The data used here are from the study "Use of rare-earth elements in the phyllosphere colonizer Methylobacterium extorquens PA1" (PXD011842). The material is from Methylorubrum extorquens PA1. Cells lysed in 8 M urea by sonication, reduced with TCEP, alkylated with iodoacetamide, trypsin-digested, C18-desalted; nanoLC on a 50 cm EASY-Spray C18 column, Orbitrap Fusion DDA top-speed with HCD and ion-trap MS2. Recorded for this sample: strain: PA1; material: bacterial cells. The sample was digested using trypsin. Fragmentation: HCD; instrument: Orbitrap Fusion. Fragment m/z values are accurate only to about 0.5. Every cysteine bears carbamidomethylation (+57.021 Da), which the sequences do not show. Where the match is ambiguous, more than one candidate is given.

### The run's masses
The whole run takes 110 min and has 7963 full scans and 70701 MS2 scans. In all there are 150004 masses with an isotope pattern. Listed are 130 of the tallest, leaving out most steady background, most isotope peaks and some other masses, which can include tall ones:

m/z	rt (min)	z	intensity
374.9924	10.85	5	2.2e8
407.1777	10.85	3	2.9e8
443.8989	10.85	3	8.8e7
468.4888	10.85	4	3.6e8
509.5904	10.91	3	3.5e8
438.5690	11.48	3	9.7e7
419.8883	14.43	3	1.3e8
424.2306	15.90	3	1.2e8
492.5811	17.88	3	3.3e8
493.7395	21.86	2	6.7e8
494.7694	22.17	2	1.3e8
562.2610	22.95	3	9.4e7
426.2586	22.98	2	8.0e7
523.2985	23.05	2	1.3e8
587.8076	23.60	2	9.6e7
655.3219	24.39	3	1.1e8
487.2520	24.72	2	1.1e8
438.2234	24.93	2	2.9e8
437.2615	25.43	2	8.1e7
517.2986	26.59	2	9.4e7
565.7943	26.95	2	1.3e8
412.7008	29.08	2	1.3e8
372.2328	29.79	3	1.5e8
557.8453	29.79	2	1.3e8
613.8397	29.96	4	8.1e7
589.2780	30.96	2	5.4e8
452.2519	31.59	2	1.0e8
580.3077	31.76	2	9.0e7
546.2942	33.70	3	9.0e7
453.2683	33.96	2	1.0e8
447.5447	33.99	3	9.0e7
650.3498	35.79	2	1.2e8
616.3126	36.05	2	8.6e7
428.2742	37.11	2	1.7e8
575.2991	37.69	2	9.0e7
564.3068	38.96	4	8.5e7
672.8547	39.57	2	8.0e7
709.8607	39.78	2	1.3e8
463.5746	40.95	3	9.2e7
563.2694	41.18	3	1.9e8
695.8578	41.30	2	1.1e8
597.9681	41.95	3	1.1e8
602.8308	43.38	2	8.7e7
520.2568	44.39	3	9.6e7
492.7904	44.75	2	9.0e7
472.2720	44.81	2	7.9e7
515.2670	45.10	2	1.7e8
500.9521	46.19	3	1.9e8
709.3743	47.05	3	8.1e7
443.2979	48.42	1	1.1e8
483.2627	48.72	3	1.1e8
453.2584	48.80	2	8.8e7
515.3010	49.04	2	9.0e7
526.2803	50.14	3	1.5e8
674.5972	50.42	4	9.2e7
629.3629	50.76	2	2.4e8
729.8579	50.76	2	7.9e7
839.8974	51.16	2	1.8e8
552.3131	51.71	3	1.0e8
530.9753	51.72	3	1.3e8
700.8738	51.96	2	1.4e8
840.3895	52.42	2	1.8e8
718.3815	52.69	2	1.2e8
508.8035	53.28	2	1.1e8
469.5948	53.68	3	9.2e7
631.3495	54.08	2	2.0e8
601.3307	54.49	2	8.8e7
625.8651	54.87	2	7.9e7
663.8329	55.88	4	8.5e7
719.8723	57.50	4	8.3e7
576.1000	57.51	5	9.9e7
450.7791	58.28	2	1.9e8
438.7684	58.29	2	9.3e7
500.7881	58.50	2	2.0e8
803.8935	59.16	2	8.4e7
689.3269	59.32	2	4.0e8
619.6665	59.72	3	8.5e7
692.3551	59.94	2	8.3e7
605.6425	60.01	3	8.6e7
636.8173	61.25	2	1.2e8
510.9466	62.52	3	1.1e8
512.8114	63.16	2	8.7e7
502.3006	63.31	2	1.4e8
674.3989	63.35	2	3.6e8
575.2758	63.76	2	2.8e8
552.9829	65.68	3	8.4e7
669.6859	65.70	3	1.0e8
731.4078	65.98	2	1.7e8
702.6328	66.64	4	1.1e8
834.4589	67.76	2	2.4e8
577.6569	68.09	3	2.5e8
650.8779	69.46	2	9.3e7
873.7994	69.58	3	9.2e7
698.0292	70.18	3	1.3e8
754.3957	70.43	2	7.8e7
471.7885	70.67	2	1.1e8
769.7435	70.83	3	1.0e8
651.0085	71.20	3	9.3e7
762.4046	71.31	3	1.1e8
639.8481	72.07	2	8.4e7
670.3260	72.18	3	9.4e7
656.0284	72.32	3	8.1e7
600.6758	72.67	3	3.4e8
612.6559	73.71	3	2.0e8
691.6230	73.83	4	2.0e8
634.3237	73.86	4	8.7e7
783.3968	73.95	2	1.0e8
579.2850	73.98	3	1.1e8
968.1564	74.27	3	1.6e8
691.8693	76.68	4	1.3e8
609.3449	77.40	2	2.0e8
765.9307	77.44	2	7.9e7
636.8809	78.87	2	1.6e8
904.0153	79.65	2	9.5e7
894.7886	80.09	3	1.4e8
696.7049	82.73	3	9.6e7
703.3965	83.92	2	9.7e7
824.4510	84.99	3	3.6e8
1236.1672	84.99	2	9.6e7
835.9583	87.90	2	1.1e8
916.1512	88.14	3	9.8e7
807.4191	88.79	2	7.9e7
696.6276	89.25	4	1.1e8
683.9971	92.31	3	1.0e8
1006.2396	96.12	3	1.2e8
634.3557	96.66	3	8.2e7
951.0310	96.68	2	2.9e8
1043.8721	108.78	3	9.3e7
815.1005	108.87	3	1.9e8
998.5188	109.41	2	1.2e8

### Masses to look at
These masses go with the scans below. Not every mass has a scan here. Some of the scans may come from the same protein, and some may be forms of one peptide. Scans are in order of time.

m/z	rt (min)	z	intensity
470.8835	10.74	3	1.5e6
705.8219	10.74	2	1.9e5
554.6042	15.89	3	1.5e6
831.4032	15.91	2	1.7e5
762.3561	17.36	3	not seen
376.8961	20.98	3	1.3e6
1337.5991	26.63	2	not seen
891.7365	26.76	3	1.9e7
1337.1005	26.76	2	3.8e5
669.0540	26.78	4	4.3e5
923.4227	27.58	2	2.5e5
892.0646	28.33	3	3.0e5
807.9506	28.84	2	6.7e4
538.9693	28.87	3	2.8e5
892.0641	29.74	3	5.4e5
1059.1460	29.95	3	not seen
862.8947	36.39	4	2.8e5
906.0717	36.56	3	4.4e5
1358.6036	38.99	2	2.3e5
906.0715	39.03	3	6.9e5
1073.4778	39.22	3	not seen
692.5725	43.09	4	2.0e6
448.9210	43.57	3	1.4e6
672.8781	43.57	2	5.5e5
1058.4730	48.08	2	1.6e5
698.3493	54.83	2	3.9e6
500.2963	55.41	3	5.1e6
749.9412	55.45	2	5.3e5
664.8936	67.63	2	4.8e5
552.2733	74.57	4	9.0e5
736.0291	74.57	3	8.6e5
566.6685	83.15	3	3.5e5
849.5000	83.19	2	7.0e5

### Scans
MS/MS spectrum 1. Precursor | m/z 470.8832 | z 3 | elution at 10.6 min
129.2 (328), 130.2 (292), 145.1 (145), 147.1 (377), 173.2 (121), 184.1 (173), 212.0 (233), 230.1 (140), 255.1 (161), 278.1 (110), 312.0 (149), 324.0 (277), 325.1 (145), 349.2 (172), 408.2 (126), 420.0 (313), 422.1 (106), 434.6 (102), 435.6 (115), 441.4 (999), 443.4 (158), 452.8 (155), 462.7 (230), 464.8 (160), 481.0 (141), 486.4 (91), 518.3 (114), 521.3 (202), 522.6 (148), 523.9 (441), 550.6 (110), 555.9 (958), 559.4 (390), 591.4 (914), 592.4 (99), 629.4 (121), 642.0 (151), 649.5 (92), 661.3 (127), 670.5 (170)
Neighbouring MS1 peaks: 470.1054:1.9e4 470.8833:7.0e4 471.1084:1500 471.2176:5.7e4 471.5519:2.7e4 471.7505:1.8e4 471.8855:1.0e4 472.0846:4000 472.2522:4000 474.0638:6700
Peptide: AGTAGEM[Oxidation]QKGDAMK
Match probability: 0.99
Source protein: Lipoprotein (KEC54_19145, A0AAX3WDE1, Methylorubrum extorquens)
Annotation: 129.2 [b2 or y1-H2O]; 147.1 [y1]; 212.0 [b3-H2O]; 230.1 [b3]; 278.1 [y2]; 349.2 [y3]; 462.7 [y8²⁺]; 521.3 [y5]; 555.9 [y10²⁺]; 591.4 [y11²⁺]; 642.0 [y12²⁺]; 649.5 [y6]; 670.5 [y13²⁺]

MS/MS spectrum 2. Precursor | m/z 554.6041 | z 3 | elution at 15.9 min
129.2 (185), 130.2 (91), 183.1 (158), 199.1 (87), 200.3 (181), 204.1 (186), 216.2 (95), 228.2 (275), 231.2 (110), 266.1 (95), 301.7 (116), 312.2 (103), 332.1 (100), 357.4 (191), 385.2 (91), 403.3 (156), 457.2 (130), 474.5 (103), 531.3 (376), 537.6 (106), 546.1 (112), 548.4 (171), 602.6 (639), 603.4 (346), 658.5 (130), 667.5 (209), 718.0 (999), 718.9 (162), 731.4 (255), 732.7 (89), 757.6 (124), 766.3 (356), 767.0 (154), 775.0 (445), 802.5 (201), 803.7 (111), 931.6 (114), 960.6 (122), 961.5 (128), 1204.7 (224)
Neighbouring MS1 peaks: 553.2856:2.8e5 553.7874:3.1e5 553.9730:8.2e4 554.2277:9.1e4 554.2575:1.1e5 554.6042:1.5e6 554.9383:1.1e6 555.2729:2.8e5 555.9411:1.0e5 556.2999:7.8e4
Peptide: INTEGSEEAEAGAAKGK
Match probability: 0.99
Source protein: Uncharacterized protein (Mchl_3906, B7KYG7, Methylorubrum extorquens)
Annotation: 129.2 [y1-H2O]; 204.1 [y2]; 228.2 [b2]; 266.1 [y6²⁺]; 301.7 [y7²⁺ or b6²⁺]; 312.2 [b3-NH3]; 332.1 [y3]; 385.2 [y4-H2O]; 403.3 [y4]; 531.3 [y6]; 602.6 [y7 or y13²⁺]; 658.5 [y14-H2O²⁺]; 667.5 [y14²⁺]; 718.0 [y15²⁺]; 731.4 [y8 or b7]; 775.0 [y16²⁺]; 802.5 [y9]; 803.7 [y9 M+1]; 931.6 [y10]; 1204.7 [y13]

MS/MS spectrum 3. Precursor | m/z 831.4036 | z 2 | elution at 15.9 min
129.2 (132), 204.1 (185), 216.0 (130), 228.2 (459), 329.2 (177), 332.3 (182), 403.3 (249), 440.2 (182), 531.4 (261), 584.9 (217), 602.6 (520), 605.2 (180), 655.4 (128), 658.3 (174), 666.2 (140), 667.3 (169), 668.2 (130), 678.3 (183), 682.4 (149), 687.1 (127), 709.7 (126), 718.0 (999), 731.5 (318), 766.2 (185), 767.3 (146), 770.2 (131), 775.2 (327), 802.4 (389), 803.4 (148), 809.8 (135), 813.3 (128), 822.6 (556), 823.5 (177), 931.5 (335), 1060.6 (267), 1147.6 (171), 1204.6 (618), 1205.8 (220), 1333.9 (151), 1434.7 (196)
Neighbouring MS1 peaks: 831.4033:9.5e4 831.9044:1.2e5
Same neutral mass as scan 2, at another charge and at about the same time. Shared peaks include that scan's y4, y6, y9, y10, y13, y14²⁺, y15²⁺ and y16²⁺.
Peptide: INTEGSEEAEAGAAKGK
Match probability: 0.99
Source protein: Uncharacterized protein (Mchl_3906, B7KYG7, Methylorubrum extorquens)
Annotation: 129.2 [y1-H2O]; 204.1 [y2]; 228.2 [b2]; 329.2 [b3]; 332.3 [y3]; 403.3 [y4]; 440.2 [b4-H2O]; 531.4 [y6]; 602.6 [y7 or y13²⁺]; 658.3 [y14-H2O²⁺]; 667.3 [y14²⁺]; 718.0 [y15²⁺]; 731.5 [y8]; 775.2 [y16²⁺]; 802.4 [y9]; 803.4 [y9 M+1]; 822.6 [precursor-H2O²⁺]; 931.5 [y10]; 1060.6 [y11]; 1147.6 [y12]; 1204.6 [y13]; 1205.8 [y13 M+1]; 1333.9 [y14]; 1434.7 [y15]

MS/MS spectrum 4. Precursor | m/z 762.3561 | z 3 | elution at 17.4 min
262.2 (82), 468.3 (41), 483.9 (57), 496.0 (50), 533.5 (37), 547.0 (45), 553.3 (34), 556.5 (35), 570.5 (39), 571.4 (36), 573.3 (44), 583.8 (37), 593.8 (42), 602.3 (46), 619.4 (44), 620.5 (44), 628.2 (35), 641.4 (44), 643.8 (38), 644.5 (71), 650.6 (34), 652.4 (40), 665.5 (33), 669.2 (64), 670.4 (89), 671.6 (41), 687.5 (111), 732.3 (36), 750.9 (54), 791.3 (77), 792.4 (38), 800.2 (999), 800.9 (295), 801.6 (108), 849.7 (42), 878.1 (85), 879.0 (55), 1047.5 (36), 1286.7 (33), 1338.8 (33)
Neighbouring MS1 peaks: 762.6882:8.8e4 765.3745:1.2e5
Peptide: GGGSGNTGVPGASPAAEGNKNQDSR
Match probability: 0.90
Source protein: Lipoprotein (KEC54_19145, A0AAX3WDE1, Methylorubrum extorquens)
Annotation: 262.2 [y2]; 602.3 [y5-NH3]; 619.4 [y5]; 643.8 [y12²⁺]; 670.4 [b9-NH3]; 671.6 [b9-NH3 M+1]; 687.5 [b9 or y13²⁺]; 800.2 [y16²⁺]; 849.7 [y17²⁺]; 878.1 [y18²⁺]; 1286.7 [y12]

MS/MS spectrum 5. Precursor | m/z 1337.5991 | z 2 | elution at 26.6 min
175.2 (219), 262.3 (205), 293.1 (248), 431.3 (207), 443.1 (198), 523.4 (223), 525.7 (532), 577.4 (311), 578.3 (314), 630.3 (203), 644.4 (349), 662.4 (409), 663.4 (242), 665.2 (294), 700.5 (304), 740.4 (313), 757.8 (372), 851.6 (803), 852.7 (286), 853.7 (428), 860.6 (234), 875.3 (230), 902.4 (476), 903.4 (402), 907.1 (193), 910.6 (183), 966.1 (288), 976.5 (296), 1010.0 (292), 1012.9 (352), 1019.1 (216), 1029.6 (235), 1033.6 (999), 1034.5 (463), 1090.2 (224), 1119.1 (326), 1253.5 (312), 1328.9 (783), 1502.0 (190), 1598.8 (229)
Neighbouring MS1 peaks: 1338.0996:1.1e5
Peptide: AGEMGGGSGNTGVPGASPAAEGNKNQDSR picked at isotope +1
Match probability: 0.40
Alternatives: other, 0.60
Source protein: Lipoprotein (KEC54_19145, A0AAX3WDE1, Methylorubrum extorquens), if the peptide is right
Annotation: 175.2 [y1]; 262.3 [y2]; 630.3 [b8-NH3]; 902.4 [b11-NH3]; 976.5 [b12]; 1019.1 [b24-H2O²⁺]; 1029.6 [y9-H2O]; 1598.8 [y16]

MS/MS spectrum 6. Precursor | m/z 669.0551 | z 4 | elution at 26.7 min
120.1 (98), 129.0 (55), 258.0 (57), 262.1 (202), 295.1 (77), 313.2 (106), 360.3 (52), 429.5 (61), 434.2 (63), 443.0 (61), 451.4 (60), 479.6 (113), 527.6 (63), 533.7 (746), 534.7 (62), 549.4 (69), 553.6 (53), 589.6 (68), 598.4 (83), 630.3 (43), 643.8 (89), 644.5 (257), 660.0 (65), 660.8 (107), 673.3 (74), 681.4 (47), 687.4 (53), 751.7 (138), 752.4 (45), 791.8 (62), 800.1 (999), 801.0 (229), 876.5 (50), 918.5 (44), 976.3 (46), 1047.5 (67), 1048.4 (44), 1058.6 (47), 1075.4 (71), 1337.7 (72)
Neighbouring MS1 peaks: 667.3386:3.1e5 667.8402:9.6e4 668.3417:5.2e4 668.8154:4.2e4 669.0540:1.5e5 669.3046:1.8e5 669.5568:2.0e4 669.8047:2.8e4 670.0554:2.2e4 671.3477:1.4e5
Compared with scan 4, the neutral mass is about 388.14 Da heavier. The peaks in common include scan 4's y2, y12²⁺ and y16²⁺.
Peptide: AGEMGGGSGNTGVPGASPAAEGNKNQDSR
Match probability: 0.90
Source protein: Lipoprotein (KEC54_19145, A0AAX3WDE1, Methylorubrum extorquens)
Annotation: 129.0 [b2]; 258.0 [b3]; 262.1 [y2]; 533.7 [y16³⁺]; 643.8 [y12²⁺]; 751.7 [y15²⁺]; 800.1 [y16²⁺]; 918.5 [y8]; 976.3 [b12]; 1047.5 [y9]; 1048.4 [y9 M+1]; 1075.4 [b13]

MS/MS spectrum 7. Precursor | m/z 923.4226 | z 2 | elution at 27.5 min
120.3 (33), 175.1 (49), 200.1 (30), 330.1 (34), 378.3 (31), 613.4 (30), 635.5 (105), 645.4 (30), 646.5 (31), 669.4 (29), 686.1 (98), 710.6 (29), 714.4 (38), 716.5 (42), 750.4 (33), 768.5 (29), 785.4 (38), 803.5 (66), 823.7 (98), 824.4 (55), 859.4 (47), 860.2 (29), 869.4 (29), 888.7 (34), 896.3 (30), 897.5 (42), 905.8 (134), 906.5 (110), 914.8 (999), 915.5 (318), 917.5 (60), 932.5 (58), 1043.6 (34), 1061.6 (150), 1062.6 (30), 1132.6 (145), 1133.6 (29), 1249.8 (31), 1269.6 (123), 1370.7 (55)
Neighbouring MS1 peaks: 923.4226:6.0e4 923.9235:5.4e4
Peptide: QAFETHAEESANQVER
Match probability: 0.99
Source protein: Uncharacterized protein (Mchl_3906, B7KYG7, Methylorubrum extorquens)
Annotation: 120.3 [Imm-F]; 175.1 [y1]; 200.1 [b2]; 330.1 [b3-NH3]; 635.5 [y11²⁺]; 645.4 [y5]; 686.1 [y12²⁺]; 714.4 [b6]; 716.5 [y6]; 750.4 [y13²⁺]; 768.5 [b7-NH3]; 785.4 [b7]; 803.5 [y7]; 823.7 [y14²⁺]; 897.5 [b8-NH3]; 914.8 [precursor-H2O²⁺]; 932.5 [y8]; 1061.6 [y9]; 1062.6 [y9 M+1]; 1132.6 [y10]; 1133.6 [y10 M+1]; 1269.6 [y11]; 1370.7 [y12]

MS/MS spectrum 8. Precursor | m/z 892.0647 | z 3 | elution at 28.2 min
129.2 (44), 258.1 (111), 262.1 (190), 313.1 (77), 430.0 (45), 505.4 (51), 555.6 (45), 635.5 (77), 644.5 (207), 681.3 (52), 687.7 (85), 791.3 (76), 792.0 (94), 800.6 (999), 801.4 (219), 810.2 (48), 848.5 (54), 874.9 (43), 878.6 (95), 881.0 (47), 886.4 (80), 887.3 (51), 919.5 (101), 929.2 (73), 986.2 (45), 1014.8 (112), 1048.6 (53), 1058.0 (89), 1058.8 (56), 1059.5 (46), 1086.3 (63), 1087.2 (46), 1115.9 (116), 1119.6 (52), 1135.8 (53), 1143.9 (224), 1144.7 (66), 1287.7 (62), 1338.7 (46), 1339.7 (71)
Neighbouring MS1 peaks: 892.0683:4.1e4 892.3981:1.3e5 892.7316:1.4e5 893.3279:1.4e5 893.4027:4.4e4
Against scan 6, the neutral mass is about 0.98 Da heavier. The peaks in common include that scan's b2, b3, y2 and y16²⁺.
Peptide: AGEMGGGSGNTGVPGASPAAEGNKN[Deamidated]QDSR
Match probability: 0.60
Alternatives: AGEMGGGSGNTGVPGASPAAEGN[Deamidated]KNQDSR, 0.35; AGEMGGGSGNTGVPGASPAAEGNKNQ[Deamidated]DSR, 0.05
Source protein: Lipoprotein (KEC54_19145, A0AAX3WDE1, Methylorubrum extorquens)
Annotation, taking the likeliest candidate: 129.2 [b2]; 258.1 [b3]; 262.1 [y2]; 505.4 [y4]; 644.5 [y12²⁺]; 687.7 [y13²⁺]; 800.6 [y16²⁺]; 878.6 [y18²⁺ or b21²⁺]; 886.4 [precursor-H2O³⁺]; 919.5 [y8 or b11]; 929.2 [y19²⁺]; 986.2 [y20²⁺]; 1014.8 [y21²⁺]; 1048.6 [y9]; 1058.0 [y22²⁺]; 1119.6 [y10]; 1143.9 [y25²⁺]; 1287.7 [y12]

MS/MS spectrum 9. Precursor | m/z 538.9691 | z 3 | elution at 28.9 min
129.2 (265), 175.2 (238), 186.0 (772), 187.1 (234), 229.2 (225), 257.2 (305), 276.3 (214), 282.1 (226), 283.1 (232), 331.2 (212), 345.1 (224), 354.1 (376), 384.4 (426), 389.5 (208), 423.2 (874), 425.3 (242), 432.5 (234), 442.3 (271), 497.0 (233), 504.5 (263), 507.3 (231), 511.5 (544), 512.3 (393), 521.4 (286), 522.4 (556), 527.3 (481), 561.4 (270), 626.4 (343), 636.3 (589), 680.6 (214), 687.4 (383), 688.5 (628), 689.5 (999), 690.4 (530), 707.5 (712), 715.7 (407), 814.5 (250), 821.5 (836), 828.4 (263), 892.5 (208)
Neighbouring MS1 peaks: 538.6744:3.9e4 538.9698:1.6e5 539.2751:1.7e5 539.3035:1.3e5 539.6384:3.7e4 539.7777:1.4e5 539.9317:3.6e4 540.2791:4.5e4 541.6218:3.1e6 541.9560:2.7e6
Peptide: RGVAQGGSTLTQQLAK
Match probability: 0.90
Source protein: PBP1A family penicillin-binding protein (KEC54_27240, A0AAX3WHN3, Methylorubrum extorquens)
Annotation: 129.2 [a1 or y1-H2O]; 331.2 [y3]; 345.1 [y6²⁺]; 384.4 [b4]; 442.3 [y4-NH3]; 626.4 [b7]; 688.5 [y6]; 814.5 [b9]

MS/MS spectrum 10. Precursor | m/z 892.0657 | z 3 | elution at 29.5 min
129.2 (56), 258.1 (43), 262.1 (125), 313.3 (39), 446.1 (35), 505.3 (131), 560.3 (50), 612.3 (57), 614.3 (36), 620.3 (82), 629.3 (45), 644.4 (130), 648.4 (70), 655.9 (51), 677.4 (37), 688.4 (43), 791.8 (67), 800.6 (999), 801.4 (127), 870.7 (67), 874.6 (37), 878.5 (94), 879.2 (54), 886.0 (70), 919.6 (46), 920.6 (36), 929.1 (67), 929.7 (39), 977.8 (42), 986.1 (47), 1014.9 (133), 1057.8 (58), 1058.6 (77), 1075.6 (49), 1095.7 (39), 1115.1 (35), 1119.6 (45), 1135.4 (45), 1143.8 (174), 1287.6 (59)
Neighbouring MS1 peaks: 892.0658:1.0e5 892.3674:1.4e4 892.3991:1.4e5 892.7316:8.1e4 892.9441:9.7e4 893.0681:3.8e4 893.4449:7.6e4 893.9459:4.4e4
Relative to scan 6, the neutral mass is about 0.98 Da heavier. The peaks in common include that scan's b2, b3, b13, y2 and y16²⁺.
Peptide: AGEMGGGSGNTGVPGASPAAEGNKN[Deamidated]QDSR
Match probability: 0.90
Source protein: Lipoprotein (KEC54_19145, A0AAX3WDE1, Methylorubrum extorquens)
Annotation: 129.2 [b2]; 258.1 [b3]; 262.1 [y2]; 446.1 [b5]; 505.3 [y4]; 560.3 [b7]; 620.3 [y5]; 629.3 [b8-H2O]; 644.4 [y12²⁺]; 800.6 [y16²⁺]; 878.5 [y18²⁺ or b21²⁺]; 929.1 [y19²⁺]; 986.1 [y20²⁺]; 1014.9 [y21²⁺]; 1075.6 [b13]; 1115.1 [y24²⁺]; 1119.6 [y10]; 1143.8 [y25²⁺]; 1287.6 [y12]

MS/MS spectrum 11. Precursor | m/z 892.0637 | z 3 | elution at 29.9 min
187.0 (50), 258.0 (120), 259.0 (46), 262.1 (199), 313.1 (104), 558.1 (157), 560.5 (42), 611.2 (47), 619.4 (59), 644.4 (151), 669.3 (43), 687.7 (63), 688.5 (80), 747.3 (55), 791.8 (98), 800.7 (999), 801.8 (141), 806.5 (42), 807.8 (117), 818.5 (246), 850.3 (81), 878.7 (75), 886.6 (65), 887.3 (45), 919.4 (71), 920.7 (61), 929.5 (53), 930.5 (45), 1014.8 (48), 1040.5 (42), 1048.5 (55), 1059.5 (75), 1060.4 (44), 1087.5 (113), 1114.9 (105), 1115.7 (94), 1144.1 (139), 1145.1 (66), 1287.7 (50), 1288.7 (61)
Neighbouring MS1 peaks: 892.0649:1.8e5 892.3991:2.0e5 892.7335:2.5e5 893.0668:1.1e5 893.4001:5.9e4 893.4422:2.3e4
Same precursor as scan 10 and at about the same time. A modification may sit on another residue here, which would move the fragments between the two sites. Recurring here: that scan's b3, y2, y12, y12²⁺, y16²⁺, y21²⁺ and y24²⁺.
Peptide: AGEMGGGSGNTGVPGASPAAEGN[Deamidated]KNQDSR
Match probability: 0.90
Source protein: Lipoprotein (KEC54_19145, A0AAX3WDE1, Methylorubrum extorquens)
Annotation: 258.0 [b3]; 262.1 [y2]; 619.4 [y5]; 644.4 [y12²⁺]; 687.7 [y13²⁺]; 747.3 [y6]; 791.8 [y16-NH3²⁺ or y16-H2O²⁺]; 800.7 [y16²⁺]; 806.5 [y26³⁺]; 818.5 [b10]; 850.3 [y17²⁺]; 1014.8 [y21²⁺]; 1048.5 [y9]; 1114.9 [y24²⁺]; 1287.7 [y12]

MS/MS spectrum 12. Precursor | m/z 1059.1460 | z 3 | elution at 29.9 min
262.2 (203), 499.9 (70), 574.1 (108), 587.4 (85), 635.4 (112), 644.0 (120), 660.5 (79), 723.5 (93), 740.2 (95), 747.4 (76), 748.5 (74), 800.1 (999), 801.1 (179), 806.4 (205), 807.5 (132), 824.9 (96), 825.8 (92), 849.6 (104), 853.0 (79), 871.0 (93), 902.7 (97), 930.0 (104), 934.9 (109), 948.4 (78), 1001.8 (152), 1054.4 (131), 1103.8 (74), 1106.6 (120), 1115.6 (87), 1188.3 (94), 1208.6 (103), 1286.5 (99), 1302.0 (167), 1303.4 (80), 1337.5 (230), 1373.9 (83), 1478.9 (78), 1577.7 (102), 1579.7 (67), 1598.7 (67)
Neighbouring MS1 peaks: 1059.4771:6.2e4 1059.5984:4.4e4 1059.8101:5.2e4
Compared with scan 6, this peptide measures about 502.22 Da heavier. Shared peaks include scan 6's y2, y12²⁺ and y16²⁺. Moved by the same mass: that scan's b12 to 1478.9 (b17 here), b13 to 1577.7 (b18 here).
Peptide: GDAMKAGEMGGGSGNTGVPGASPAAEGNKNQDSR
Match probability: 0.90
Source protein: Lipoprotein (KEC54_19145, A0AAX3WDE1, Methylorubrum extorquens)
Annotation: 262.2 [y2]; 574.1 [b6]; 644.0 [y12²⁺]; 740.2 [b17²⁺]; 747.4 [y6]; 800.1 [y16²⁺]; 806.4 [y26³⁺]; 849.6 [y17²⁺]; 948.4 [b10]; 1001.8 [y32³⁺]; 1208.6 [y26²⁺]; 1286.5 [y12]; 1302.0 [y28²⁺]; 1303.4 [b15-NH3]; 1337.5 [y29²⁺]; 1373.9 [y13]; 1478.9 [b17]; 1577.7 [b18]; 1598.7 [y16]

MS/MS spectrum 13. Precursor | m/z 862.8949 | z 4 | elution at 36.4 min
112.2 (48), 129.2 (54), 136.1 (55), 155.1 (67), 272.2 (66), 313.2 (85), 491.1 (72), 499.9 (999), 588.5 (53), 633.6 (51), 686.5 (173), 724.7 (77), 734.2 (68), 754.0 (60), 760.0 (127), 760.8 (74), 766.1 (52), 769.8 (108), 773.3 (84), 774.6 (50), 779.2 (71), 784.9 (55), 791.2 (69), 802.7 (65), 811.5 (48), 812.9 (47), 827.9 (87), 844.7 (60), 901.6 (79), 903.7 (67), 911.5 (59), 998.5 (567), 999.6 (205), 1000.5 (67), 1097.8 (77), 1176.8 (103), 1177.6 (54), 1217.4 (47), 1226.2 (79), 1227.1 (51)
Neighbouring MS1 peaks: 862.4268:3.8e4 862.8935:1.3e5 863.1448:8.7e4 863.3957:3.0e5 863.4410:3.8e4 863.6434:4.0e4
Peptide: AGTAGEMQKGDAMKAGEMGGGSGNTGVPGASPAAEGNK
Match probability: 0.90
Source protein: Lipoprotein (KEC54_19145, A0AAX3WDE1, Methylorubrum extorquens)
Annotation: 499.9 [y11²⁺]; 686.5 [y7]; 724.7 [b15²⁺]; 760.0 [b25-H2O³⁺]; 773.3 [y8]; 901.6 [y10]; 911.5 [b19²⁺]; 998.5 [y11]; 999.6 [y11 M+1]; 1176.8 [b26²⁺]; 1226.2 [b27²⁺]

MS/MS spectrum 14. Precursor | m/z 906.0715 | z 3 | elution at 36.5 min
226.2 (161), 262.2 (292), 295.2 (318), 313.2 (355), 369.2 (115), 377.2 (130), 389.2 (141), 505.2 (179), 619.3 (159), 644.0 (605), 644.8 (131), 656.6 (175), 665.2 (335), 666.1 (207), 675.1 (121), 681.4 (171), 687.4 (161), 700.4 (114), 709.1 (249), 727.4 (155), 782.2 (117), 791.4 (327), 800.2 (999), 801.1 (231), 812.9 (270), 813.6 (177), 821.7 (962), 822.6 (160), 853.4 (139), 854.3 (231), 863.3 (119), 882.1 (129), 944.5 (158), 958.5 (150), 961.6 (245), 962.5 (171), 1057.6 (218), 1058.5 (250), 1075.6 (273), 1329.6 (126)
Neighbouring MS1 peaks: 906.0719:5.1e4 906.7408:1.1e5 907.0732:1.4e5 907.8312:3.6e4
Peptide: AGEMGGGSGNTGVPGASPAAEGNK[Carbamyl]NQDSR
Match probability: 0.40
Alternatives: other, 0.60
Source protein: Lipoprotein (KEC54_19145, A0AAX3WDE1, Methylorubrum extorquens), if the peptide is right
Annotation: 262.2 [y2]; 377.2 [y3]; 389.2 [b4]; 505.2 [y4]; 619.3 [y5]; 709.1 [y13²⁺]; 821.7 [y16²⁺]; 944.5 [y8-NH3]; 958.5 [b12-H2O]; 961.6 [y8]; 962.5 [y8 M+1]; 1057.6 [b13-H2O]; 1058.5 [b13-NH3]; 1075.6 [b13]; 1329.6 [y12]

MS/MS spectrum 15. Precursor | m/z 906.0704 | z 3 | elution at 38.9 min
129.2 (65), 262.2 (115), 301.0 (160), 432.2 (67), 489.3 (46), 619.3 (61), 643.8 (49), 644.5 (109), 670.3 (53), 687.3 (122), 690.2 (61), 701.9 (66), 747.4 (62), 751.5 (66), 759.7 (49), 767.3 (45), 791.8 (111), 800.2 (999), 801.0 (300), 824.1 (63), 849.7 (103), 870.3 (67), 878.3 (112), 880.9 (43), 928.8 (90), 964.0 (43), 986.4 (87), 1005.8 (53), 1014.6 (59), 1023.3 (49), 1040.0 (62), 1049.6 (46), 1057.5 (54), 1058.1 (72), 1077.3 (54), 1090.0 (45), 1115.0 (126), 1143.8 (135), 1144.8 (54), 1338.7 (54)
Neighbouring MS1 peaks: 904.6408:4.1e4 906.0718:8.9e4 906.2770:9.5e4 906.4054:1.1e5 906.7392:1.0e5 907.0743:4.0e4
Compared with scan 6, the neutral mass is about 43.00 Da heavier. Shared peaks include scan 6's y2, y12²⁺ and y15²⁺.
Peptide: [Carbamyl]-AGEMGGGSGNTGVPGASPAAEGNKNQDSR
Match probability: 0.85
Alternatives: other, 0.15
Source protein: Lipoprotein (KEC54_19145, A0AAX3WDE1, Methylorubrum extorquens)
Annotation: 262.2 [y2]; 432.2 [b4]; 489.3 [b5]; 619.3 [y5]; 643.8 [y12²⁺]; 687.3 [y13²⁺]; 690.2 [b8]; 751.5 [y15²⁺]; 800.2 [y16²⁺ or b19²⁺]; 849.7 [y17²⁺]; 878.3 [y18²⁺]; 928.8 [y19²⁺ or b22²⁺]; 1049.6 [b24²⁺]; 1057.5 [y22²⁺]; 1115.0 [y24²⁺]

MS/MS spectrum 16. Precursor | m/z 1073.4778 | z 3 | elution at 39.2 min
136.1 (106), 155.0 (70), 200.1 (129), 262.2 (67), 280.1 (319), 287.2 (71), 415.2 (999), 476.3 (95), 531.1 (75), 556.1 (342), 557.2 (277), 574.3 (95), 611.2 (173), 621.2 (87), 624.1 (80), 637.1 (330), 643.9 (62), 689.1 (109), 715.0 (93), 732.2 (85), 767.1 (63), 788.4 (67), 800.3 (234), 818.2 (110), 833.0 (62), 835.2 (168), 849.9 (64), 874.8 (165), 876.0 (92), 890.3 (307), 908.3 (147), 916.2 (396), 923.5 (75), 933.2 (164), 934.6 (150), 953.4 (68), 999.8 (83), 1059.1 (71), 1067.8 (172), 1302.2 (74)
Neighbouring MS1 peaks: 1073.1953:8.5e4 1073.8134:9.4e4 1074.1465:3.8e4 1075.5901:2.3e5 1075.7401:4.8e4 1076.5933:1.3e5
Peptide: unassigned

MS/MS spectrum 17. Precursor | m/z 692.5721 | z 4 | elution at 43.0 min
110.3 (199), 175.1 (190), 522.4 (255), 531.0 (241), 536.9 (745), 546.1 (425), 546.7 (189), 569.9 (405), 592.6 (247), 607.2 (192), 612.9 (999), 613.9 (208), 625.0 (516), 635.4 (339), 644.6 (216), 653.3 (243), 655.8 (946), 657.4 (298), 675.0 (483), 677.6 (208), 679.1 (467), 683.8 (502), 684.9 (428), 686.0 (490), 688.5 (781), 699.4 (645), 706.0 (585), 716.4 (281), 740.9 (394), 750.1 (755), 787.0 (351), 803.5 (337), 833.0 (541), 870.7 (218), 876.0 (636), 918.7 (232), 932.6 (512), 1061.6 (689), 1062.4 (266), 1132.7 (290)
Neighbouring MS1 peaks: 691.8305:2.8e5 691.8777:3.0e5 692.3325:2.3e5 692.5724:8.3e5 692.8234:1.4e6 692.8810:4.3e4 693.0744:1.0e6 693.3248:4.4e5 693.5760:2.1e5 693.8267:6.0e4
Against scan 7, this peptide measures about 921.43 Da heavier. The peaks in common include that scan's y1, y6, y7, y8, y9, y10 and y12²⁺.
Peptide: AAEHDELRQAFETHAEESANQVER
Match probability: 0.99
Source protein: Uncharacterized protein (Mchl_3906, B7KYG7, Methylorubrum extorquens)
Annotation: 110.3 [Imm-H]; 175.1 [y1]; 546.1 [b14³⁺]; 569.9 [b15³⁺]; 612.9 [b16³⁺]; 653.3 [b6]; 655.8 [b17³⁺]; 686.0 [y12²⁺]; 688.5 [precursor-H2O⁴⁺]; 699.4 [b12²⁺]; 706.0 [y18³⁺]; 716.4 [y6]; 750.1 [b13²⁺]; 803.5 [y7]; 833.0 [y21³⁺]; 876.0 [y22³⁺]; 918.7 [b16²⁺]; 932.6 [y8]; 1061.6 [y9]; 1132.7 [y10]

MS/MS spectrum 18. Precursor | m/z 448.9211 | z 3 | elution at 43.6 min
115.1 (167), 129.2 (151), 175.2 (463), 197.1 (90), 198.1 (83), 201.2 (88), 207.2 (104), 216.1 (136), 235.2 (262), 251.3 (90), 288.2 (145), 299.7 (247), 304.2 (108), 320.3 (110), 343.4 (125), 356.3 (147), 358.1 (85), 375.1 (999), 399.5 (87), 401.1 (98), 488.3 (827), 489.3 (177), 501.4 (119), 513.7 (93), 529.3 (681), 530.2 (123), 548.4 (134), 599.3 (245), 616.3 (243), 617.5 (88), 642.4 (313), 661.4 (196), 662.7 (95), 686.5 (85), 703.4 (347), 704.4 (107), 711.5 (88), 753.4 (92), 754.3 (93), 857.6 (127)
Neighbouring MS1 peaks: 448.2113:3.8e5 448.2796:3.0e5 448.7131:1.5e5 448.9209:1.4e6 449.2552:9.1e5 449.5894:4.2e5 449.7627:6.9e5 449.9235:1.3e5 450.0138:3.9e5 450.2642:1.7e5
Peptide: KTDALLSQIAER
Match probability: 0.99
Source protein: Uncharacterized protein (Mchl_3906, B7KYG7, Methylorubrum extorquens)
Annotation: 175.2 [y1]; 304.2 [y2]; 343.4 [y6-H2O²⁺]; 356.3 [b7-H2O²⁺]; 358.1 [y3-NH3]; 375.1 [y3]; 488.3 [y4]; 489.3 [y4 M+1]; 529.3 [b5]; 530.2 [b5 M+1]; 599.3 [y5-NH3]; 616.3 [y5]; 642.4 [b6]; 703.4 [y6]; 704.4 [y6 M+1]; 857.6 [b8]

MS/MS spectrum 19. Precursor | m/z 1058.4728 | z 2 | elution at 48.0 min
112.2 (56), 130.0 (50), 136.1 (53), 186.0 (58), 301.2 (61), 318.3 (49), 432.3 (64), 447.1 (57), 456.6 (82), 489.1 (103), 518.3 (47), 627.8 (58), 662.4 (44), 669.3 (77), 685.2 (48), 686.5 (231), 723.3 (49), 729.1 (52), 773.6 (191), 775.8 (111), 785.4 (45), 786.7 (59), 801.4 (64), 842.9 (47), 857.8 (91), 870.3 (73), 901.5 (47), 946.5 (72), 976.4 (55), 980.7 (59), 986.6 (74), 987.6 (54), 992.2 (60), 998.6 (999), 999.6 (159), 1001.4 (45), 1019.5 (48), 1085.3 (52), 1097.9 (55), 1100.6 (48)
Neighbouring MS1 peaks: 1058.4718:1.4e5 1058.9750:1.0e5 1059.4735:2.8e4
Compared with scan 13, this peptide measures about 1332.62 Da lighter. Shared peaks include scan 13's y7, y8, y10 and y11.
Peptide: [Carbamyl]-AGEMGGGSGNTGVPGASPAAEGNK
Match probability: 0.80
Alternatives: other, 0.20
Source protein: Lipoprotein (KEC54_19145, A0AAX3WDE1, Methylorubrum extorquens), if the peptide is right
Annotation: 318.3 [y3]; 432.3 [b4]; 489.1 [b5]; 662.4 [a8]; 686.5 [y7]; 773.6 [y8]; 901.5 [y10]; 980.7 [y11-H2O]; 998.6 [y11]; 999.6 [y11 M+1]; 1001.4 [b12-H2O]; 1019.5 [b12]; 1100.6 [b13-H2O]

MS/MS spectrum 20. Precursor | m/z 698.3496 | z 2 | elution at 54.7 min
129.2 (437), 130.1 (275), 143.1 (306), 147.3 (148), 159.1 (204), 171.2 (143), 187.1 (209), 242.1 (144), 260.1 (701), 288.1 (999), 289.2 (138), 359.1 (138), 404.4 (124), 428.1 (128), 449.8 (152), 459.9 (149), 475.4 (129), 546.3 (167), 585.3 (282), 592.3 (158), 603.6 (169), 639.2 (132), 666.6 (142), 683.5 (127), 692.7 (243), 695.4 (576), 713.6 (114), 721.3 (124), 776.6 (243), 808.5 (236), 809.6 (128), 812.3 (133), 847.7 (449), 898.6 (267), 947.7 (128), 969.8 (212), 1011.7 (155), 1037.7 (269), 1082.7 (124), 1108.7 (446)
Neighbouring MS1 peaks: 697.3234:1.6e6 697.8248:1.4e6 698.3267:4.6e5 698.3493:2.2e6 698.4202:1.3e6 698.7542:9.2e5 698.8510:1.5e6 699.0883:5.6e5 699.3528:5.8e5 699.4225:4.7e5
Peptide: TWATQLGYADAAK
Match probability: 0.99
Source protein: Uncharacterized protein (Mchl_3906, B7KYG7, Methylorubrum extorquens)
Annotation: 129.2 [y1-H2O]; 147.3 [y1]; 159.1 [Imm-W]; 260.1 [a2]; 288.1 [b2]; 359.1 [b3]; 404.4 [y4]; 475.4 [y5]; 683.5 [b6-H2O]; 695.4 [y7]; 808.5 [y8]; 809.6 [y8 M+1]; 1037.7 [y10]; 1108.7 [y11]

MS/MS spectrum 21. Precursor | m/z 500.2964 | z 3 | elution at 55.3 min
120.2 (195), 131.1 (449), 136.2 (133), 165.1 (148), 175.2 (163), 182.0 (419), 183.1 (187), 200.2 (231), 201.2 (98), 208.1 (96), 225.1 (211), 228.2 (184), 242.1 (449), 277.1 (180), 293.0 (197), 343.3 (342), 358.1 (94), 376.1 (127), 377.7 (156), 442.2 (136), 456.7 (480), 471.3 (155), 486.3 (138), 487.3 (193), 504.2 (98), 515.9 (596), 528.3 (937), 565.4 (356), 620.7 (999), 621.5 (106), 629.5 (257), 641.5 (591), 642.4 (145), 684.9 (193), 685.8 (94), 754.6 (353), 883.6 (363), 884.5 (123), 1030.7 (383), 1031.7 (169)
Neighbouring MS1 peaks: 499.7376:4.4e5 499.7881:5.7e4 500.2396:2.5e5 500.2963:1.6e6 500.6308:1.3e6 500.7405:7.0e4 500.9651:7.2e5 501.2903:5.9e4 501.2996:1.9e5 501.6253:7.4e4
Peptide: LQQVFEIIGKPAR
Match probability: 0.50
Alternatives: LQQVFELIGKPAR, 0.50
Source protein: Uncharacterized protein (Mchl_3906, B7KYG7, Methylorubrum extorquens)
Annotation, taking the likeliest candidate: 120.2 [Imm-F]; 175.2 [y1]; 225.1 [b2-NH3]; 228.2 [y2-H2O]; 242.1 [b2]; 343.3 [y3]; 377.7 [y7²⁺ or y10³⁺]; 442.2 [y8²⁺]; 471.3 [y4]; 486.3 [b8²⁺]; 515.9 [y9²⁺]; 528.3 [y5]; 565.4 [y10²⁺]; 629.5 [y11²⁺]; 641.5 [y6]; 642.4 [y6 M+1]; 754.6 [y7]; 883.6 [y8]; 884.5 [y8 M+1]; 1030.7 [y9]; 1031.7 [y9 M+1]

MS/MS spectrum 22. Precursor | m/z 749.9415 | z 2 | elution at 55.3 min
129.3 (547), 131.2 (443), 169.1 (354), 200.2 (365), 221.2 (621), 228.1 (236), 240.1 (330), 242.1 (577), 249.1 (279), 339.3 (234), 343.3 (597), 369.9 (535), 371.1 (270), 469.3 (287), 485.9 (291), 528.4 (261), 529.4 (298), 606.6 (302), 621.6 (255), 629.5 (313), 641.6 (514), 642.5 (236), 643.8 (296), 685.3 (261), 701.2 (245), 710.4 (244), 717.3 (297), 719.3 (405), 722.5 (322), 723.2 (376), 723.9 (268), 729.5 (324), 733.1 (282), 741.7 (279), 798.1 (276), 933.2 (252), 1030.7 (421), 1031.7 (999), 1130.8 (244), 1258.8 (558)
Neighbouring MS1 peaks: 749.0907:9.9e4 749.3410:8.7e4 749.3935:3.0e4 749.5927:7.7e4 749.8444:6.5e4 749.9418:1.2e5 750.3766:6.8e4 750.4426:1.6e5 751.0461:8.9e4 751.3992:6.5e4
Peptide: LQQVFEIIGKPAR
Match probability: 0.50
Alternatives: LQQVFELIGKPAR, 0.50
Source protein: Uncharacterized protein (Mchl_3906, B7KYG7, Methylorubrum extorquens)
Annotation, taking the likeliest candidate: 228.1 [y2-H2O]; 242.1 [b2]; 343.3 [y3]; 469.3 [b4]; 528.4 [y5]; 629.5 [y11²⁺]; 641.6 [y6]; 642.5 [y6 M+1]; 1030.7 [y9]

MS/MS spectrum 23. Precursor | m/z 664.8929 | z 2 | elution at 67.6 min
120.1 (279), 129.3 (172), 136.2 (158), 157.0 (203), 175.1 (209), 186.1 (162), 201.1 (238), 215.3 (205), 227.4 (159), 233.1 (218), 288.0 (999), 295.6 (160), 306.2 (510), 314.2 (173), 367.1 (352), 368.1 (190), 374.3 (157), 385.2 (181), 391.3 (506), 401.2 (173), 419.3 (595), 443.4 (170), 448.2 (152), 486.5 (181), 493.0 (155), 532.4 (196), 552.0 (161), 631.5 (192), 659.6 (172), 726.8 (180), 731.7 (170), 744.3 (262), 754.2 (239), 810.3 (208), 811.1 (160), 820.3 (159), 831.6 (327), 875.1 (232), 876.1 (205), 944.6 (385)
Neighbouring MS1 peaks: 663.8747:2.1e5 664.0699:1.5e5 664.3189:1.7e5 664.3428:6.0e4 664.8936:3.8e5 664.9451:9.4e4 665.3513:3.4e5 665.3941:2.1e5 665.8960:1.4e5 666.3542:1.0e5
Peptide: EALALSLNTVAVK
Match probability: 0.99
Source protein: PBP1A family penicillin-binding protein (KEC54_27240, A0AAX3WHN3, Methylorubrum extorquens)
Annotation: 201.1 [b2]; 314.2 [b3]; 367.1 [b4-H2O]; 385.2 [b4]; 631.5 [y6]; 744.3 [y7]; 831.6 [y8]; 944.6 [y9]

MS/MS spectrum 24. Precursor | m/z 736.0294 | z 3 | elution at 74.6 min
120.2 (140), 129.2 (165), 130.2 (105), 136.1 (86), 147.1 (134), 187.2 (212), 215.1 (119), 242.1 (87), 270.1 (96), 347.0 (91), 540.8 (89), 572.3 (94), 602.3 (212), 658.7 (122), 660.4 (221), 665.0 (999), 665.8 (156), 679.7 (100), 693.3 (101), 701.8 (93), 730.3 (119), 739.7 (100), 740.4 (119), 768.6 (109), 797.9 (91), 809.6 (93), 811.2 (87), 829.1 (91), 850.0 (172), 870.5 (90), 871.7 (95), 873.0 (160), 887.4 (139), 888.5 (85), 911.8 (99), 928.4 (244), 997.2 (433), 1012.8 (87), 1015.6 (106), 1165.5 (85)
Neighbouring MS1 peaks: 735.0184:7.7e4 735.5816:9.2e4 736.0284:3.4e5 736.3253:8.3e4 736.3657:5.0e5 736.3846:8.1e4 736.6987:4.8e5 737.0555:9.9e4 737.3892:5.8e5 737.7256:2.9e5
Peptide: TLHDAFYETLKDVYYAEK
Match probability: 0.99
Source protein: Uncharacterized protein (Mchl_3906, B7KYG7, Methylorubrum extorquens)
Annotation: 120.2 [Imm-F]; 136.1 [Imm-Y]; 147.1 [y1]; 187.2 [a2]; 215.1 [b2]; 347.0 [y3]; 660.4 [b11²⁺]; 665.0 [y16³⁺]; 679.7 [y11²⁺]; 730.3 [precursor-H2O³⁺]; 870.5 [y14²⁺ or y7-NH3]; 887.4 [y7]; 888.5 [y7 M+1]; 928.4 [y15²⁺]; 1015.6 [y8]

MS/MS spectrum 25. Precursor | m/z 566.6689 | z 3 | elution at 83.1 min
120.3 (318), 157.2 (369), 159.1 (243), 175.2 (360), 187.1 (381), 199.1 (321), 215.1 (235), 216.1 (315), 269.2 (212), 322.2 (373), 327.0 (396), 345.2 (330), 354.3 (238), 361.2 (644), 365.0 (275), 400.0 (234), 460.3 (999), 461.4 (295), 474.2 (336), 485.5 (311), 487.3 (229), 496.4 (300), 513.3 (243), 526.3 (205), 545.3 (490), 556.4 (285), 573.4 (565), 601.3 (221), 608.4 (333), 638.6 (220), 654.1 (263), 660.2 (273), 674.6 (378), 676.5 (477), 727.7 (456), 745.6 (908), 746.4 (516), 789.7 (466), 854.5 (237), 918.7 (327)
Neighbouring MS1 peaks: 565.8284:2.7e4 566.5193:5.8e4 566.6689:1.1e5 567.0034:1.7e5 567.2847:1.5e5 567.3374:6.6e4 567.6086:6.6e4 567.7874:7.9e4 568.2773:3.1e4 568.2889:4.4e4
Peptide: ALTNLIGNGVATIVVSR
Match probability: 0.99
Source protein: Sodium:dicarboxylate symporter (DAACS family) (dctA, A0A2N9ASK7, Methylorubrum extorquens)
Annotation: 157.2 [a2 or y1-H2O]; 175.2 [y1]; 361.2 [y3]; 460.3 [y4]; 461.4 [y4 M+1]; 513.3 [b5]; 556.4 [y5-NH3]; 573.4 [y5]; 608.4 [b6-H2O]; 674.6 [y6]; 745.6 [y7]; 854.5 [b9]

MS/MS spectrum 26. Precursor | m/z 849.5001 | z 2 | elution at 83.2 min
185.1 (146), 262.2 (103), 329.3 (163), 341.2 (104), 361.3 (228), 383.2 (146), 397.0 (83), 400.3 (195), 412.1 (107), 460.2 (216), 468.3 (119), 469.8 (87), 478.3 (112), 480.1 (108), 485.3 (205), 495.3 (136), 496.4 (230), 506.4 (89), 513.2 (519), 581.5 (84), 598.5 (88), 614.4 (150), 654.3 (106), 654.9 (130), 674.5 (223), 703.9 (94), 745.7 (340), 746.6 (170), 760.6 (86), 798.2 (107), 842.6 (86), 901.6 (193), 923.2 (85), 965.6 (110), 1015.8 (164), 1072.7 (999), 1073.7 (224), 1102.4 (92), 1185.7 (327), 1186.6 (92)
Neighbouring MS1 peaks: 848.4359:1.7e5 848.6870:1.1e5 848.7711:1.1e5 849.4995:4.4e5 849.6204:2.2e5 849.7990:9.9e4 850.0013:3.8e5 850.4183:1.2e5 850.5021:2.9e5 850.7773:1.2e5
The same neutral mass as scan 25, at another charge and at about the same time. The peaks in common include scan 25's b5, y3, y4, y6 and y7.
Peptide: ALTNLIGNGVATIVVSR
Match probability: 0.99
Source protein: Sodium:dicarboxylate symporter (DAACS family) (dctA, A0A2N9ASK7, Methylorubrum extorquens)
Annotation: 185.1 [b2]; 262.2 [y2]; 361.3 [y3]; 383.2 [b4-NH3]; 400.3 [b4]; 460.2 [y4]; 485.3 [a5]; 495.3 [b5-H2O]; 496.4 [b5-NH3]; 513.2 [b5]; 598.5 [a6]; 674.5 [y6]; 745.7 [y7]; 746.6 [y7 M+1]; 901.6 [y9]; 1015.8 [y10]; 1072.7 [y11]; 1073.7 [y11 M+1]; 1185.7 [y12]; 1186.6 [y12 M+1]

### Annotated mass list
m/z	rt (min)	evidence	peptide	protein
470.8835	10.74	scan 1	AGTAGEM[Oxidation]QKGDAMK	Lipoprotein (A0AAX3WDE1)
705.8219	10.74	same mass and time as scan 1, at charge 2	AGTAGEM[Oxidation]QKGDAMK	Lipoprotein (A0AAX3WDE1)
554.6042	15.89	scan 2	INTEGSEEAEAGAAKGK	Uncharacterized protein (B7KYG7)
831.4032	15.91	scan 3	INTEGSEEAEAGAAKGK	Uncharacterized protein (B7KYG7)
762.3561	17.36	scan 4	GGGSGNTGVPGASPAAEGNKNQDSR	Lipoprotein (A0AAX3WDE1)
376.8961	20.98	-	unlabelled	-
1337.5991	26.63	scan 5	AGEMGGGSGNTGVPGASPAAEGNKNQDSR picked at isotope +1 (only a guess)	Lipoprotein (A0AAX3WDE1), if the peptide is right
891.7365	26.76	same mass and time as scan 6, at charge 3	AGEMGGGSGNTGVPGASPAAEGNKNQDSR	Lipoprotein (A0AAX3WDE1)
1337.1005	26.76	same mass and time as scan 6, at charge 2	AGEMGGGSGNTGVPGASPAAEGNKNQDSR	Lipoprotein (A0AAX3WDE1)
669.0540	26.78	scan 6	AGEMGGGSGNTGVPGASPAAEGNKNQDSR	Lipoprotein (A0AAX3WDE1)
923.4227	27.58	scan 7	QAFETHAEESANQVER	Uncharacterized protein (B7KYG7)
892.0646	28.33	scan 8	AGEMGGGSGNTGVPGASPAAEGNKN[Deamidated]QDSR (site uncertain)	Lipoprotein (A0AAX3WDE1)
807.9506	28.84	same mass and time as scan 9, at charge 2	RGVAQGGSTLTQQLAK	PBP1A family penicillin-binding protein (A0AAX3WHN3)
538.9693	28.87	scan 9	RGVAQGGSTLTQQLAK	PBP1A family penicillin-binding protein (A0AAX3WHN3)
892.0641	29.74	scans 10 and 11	AGEMGGGSGNTGVPGASPAAEGN[Deamidated]KNQDSR	Lipoprotein (A0AAX3WDE1)
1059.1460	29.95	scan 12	GDAMKAGEMGGGSGNTGVPGASPAAEGNKNQDSR	Lipoprotein (A0AAX3WDE1)
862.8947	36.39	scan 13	AGTAGEMQKGDAMKAGEMGGGSGNTGVPGASPAAEGNK	Lipoprotein (A0AAX3WDE1)
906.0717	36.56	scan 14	AGEMGGGSGNTGVPGASPAAEGNK[Carbamyl]NQDSR (only a guess)	Lipoprotein (A0AAX3WDE1), if the peptide is right
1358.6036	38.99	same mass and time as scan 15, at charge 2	[Carbamyl]-AGEMGGGSGNTGVPGASPAAEGNKNQDSR	Lipoprotein (A0AAX3WDE1)
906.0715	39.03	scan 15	[Carbamyl]-AGEMGGGSGNTGVPGASPAAEGNKNQDSR	Lipoprotein (A0AAX3WDE1)
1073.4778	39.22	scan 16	unlabelled	-
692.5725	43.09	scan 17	AAEHDELRQAFETHAEESANQVER	Uncharacterized protein (B7KYG7)
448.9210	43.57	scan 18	KTDALLSQIAER	Uncharacterized protein (B7KYG7)
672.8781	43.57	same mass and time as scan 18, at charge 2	KTDALLSQIAER	Uncharacterized protein (B7KYG7)
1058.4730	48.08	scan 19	[Carbamyl]-AGEMGGGSGNTGVPGASPAAEGNK (uncertain)	Lipoprotein (A0AAX3WDE1), if the peptide is right
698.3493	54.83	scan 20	TWATQLGYADAAK	Uncharacterized protein (B7KYG7)
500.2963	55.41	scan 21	LQQVFEIIGKPAR (I or L uncertain)	Uncharacterized protein (B7KYG7)
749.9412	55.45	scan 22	LQQVFEIIGKPAR (I or L uncertain)	Uncharacterized protein (B7KYG7)
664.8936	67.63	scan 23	EALALSLNTVAVK	PBP1A family penicillin-binding protein (A0AAX3WHN3)
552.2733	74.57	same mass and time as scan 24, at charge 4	TLHDAFYETLKDVYYAEK	Uncharacterized protein (B7KYG7)
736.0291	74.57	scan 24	TLHDAFYETLKDVYYAEK	Uncharacterized protein (B7KYG7)
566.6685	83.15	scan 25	ALTNLIGNGVATIVVSR	dctA
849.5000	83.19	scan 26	ALTNLIGNGVATIVVSR	dctA

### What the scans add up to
- Scans 1, 4, 6, 8, 10, 11, 12, 13 and 15: 5 peptides of Lipoprotein (KEC54_19145, A0AAX3WDE1, Methylorubrum extorquens). These scans cover residues 43-85 of its 92 residues. Scans 5, 14 and 19 may belong here too.
- Scans 2, 3, 7, 17, 18, 20, 21, 22 and 24: 7 peptides of Uncharacterized protein (Mchl_3906, B7KYG7, Methylorubrum extorquens). These scans cover residues 7-24, 36-72, 123-135 and 146-174 of its 180 residues.
- Scans 9 and 23: 2 peptides of PBP1A family penicillin-binding protein (KEC54_27240, A0AAX3WHN3, Methylorubrum extorquens). These scans cover residues 182-197 and 470-482 of its 727 residues.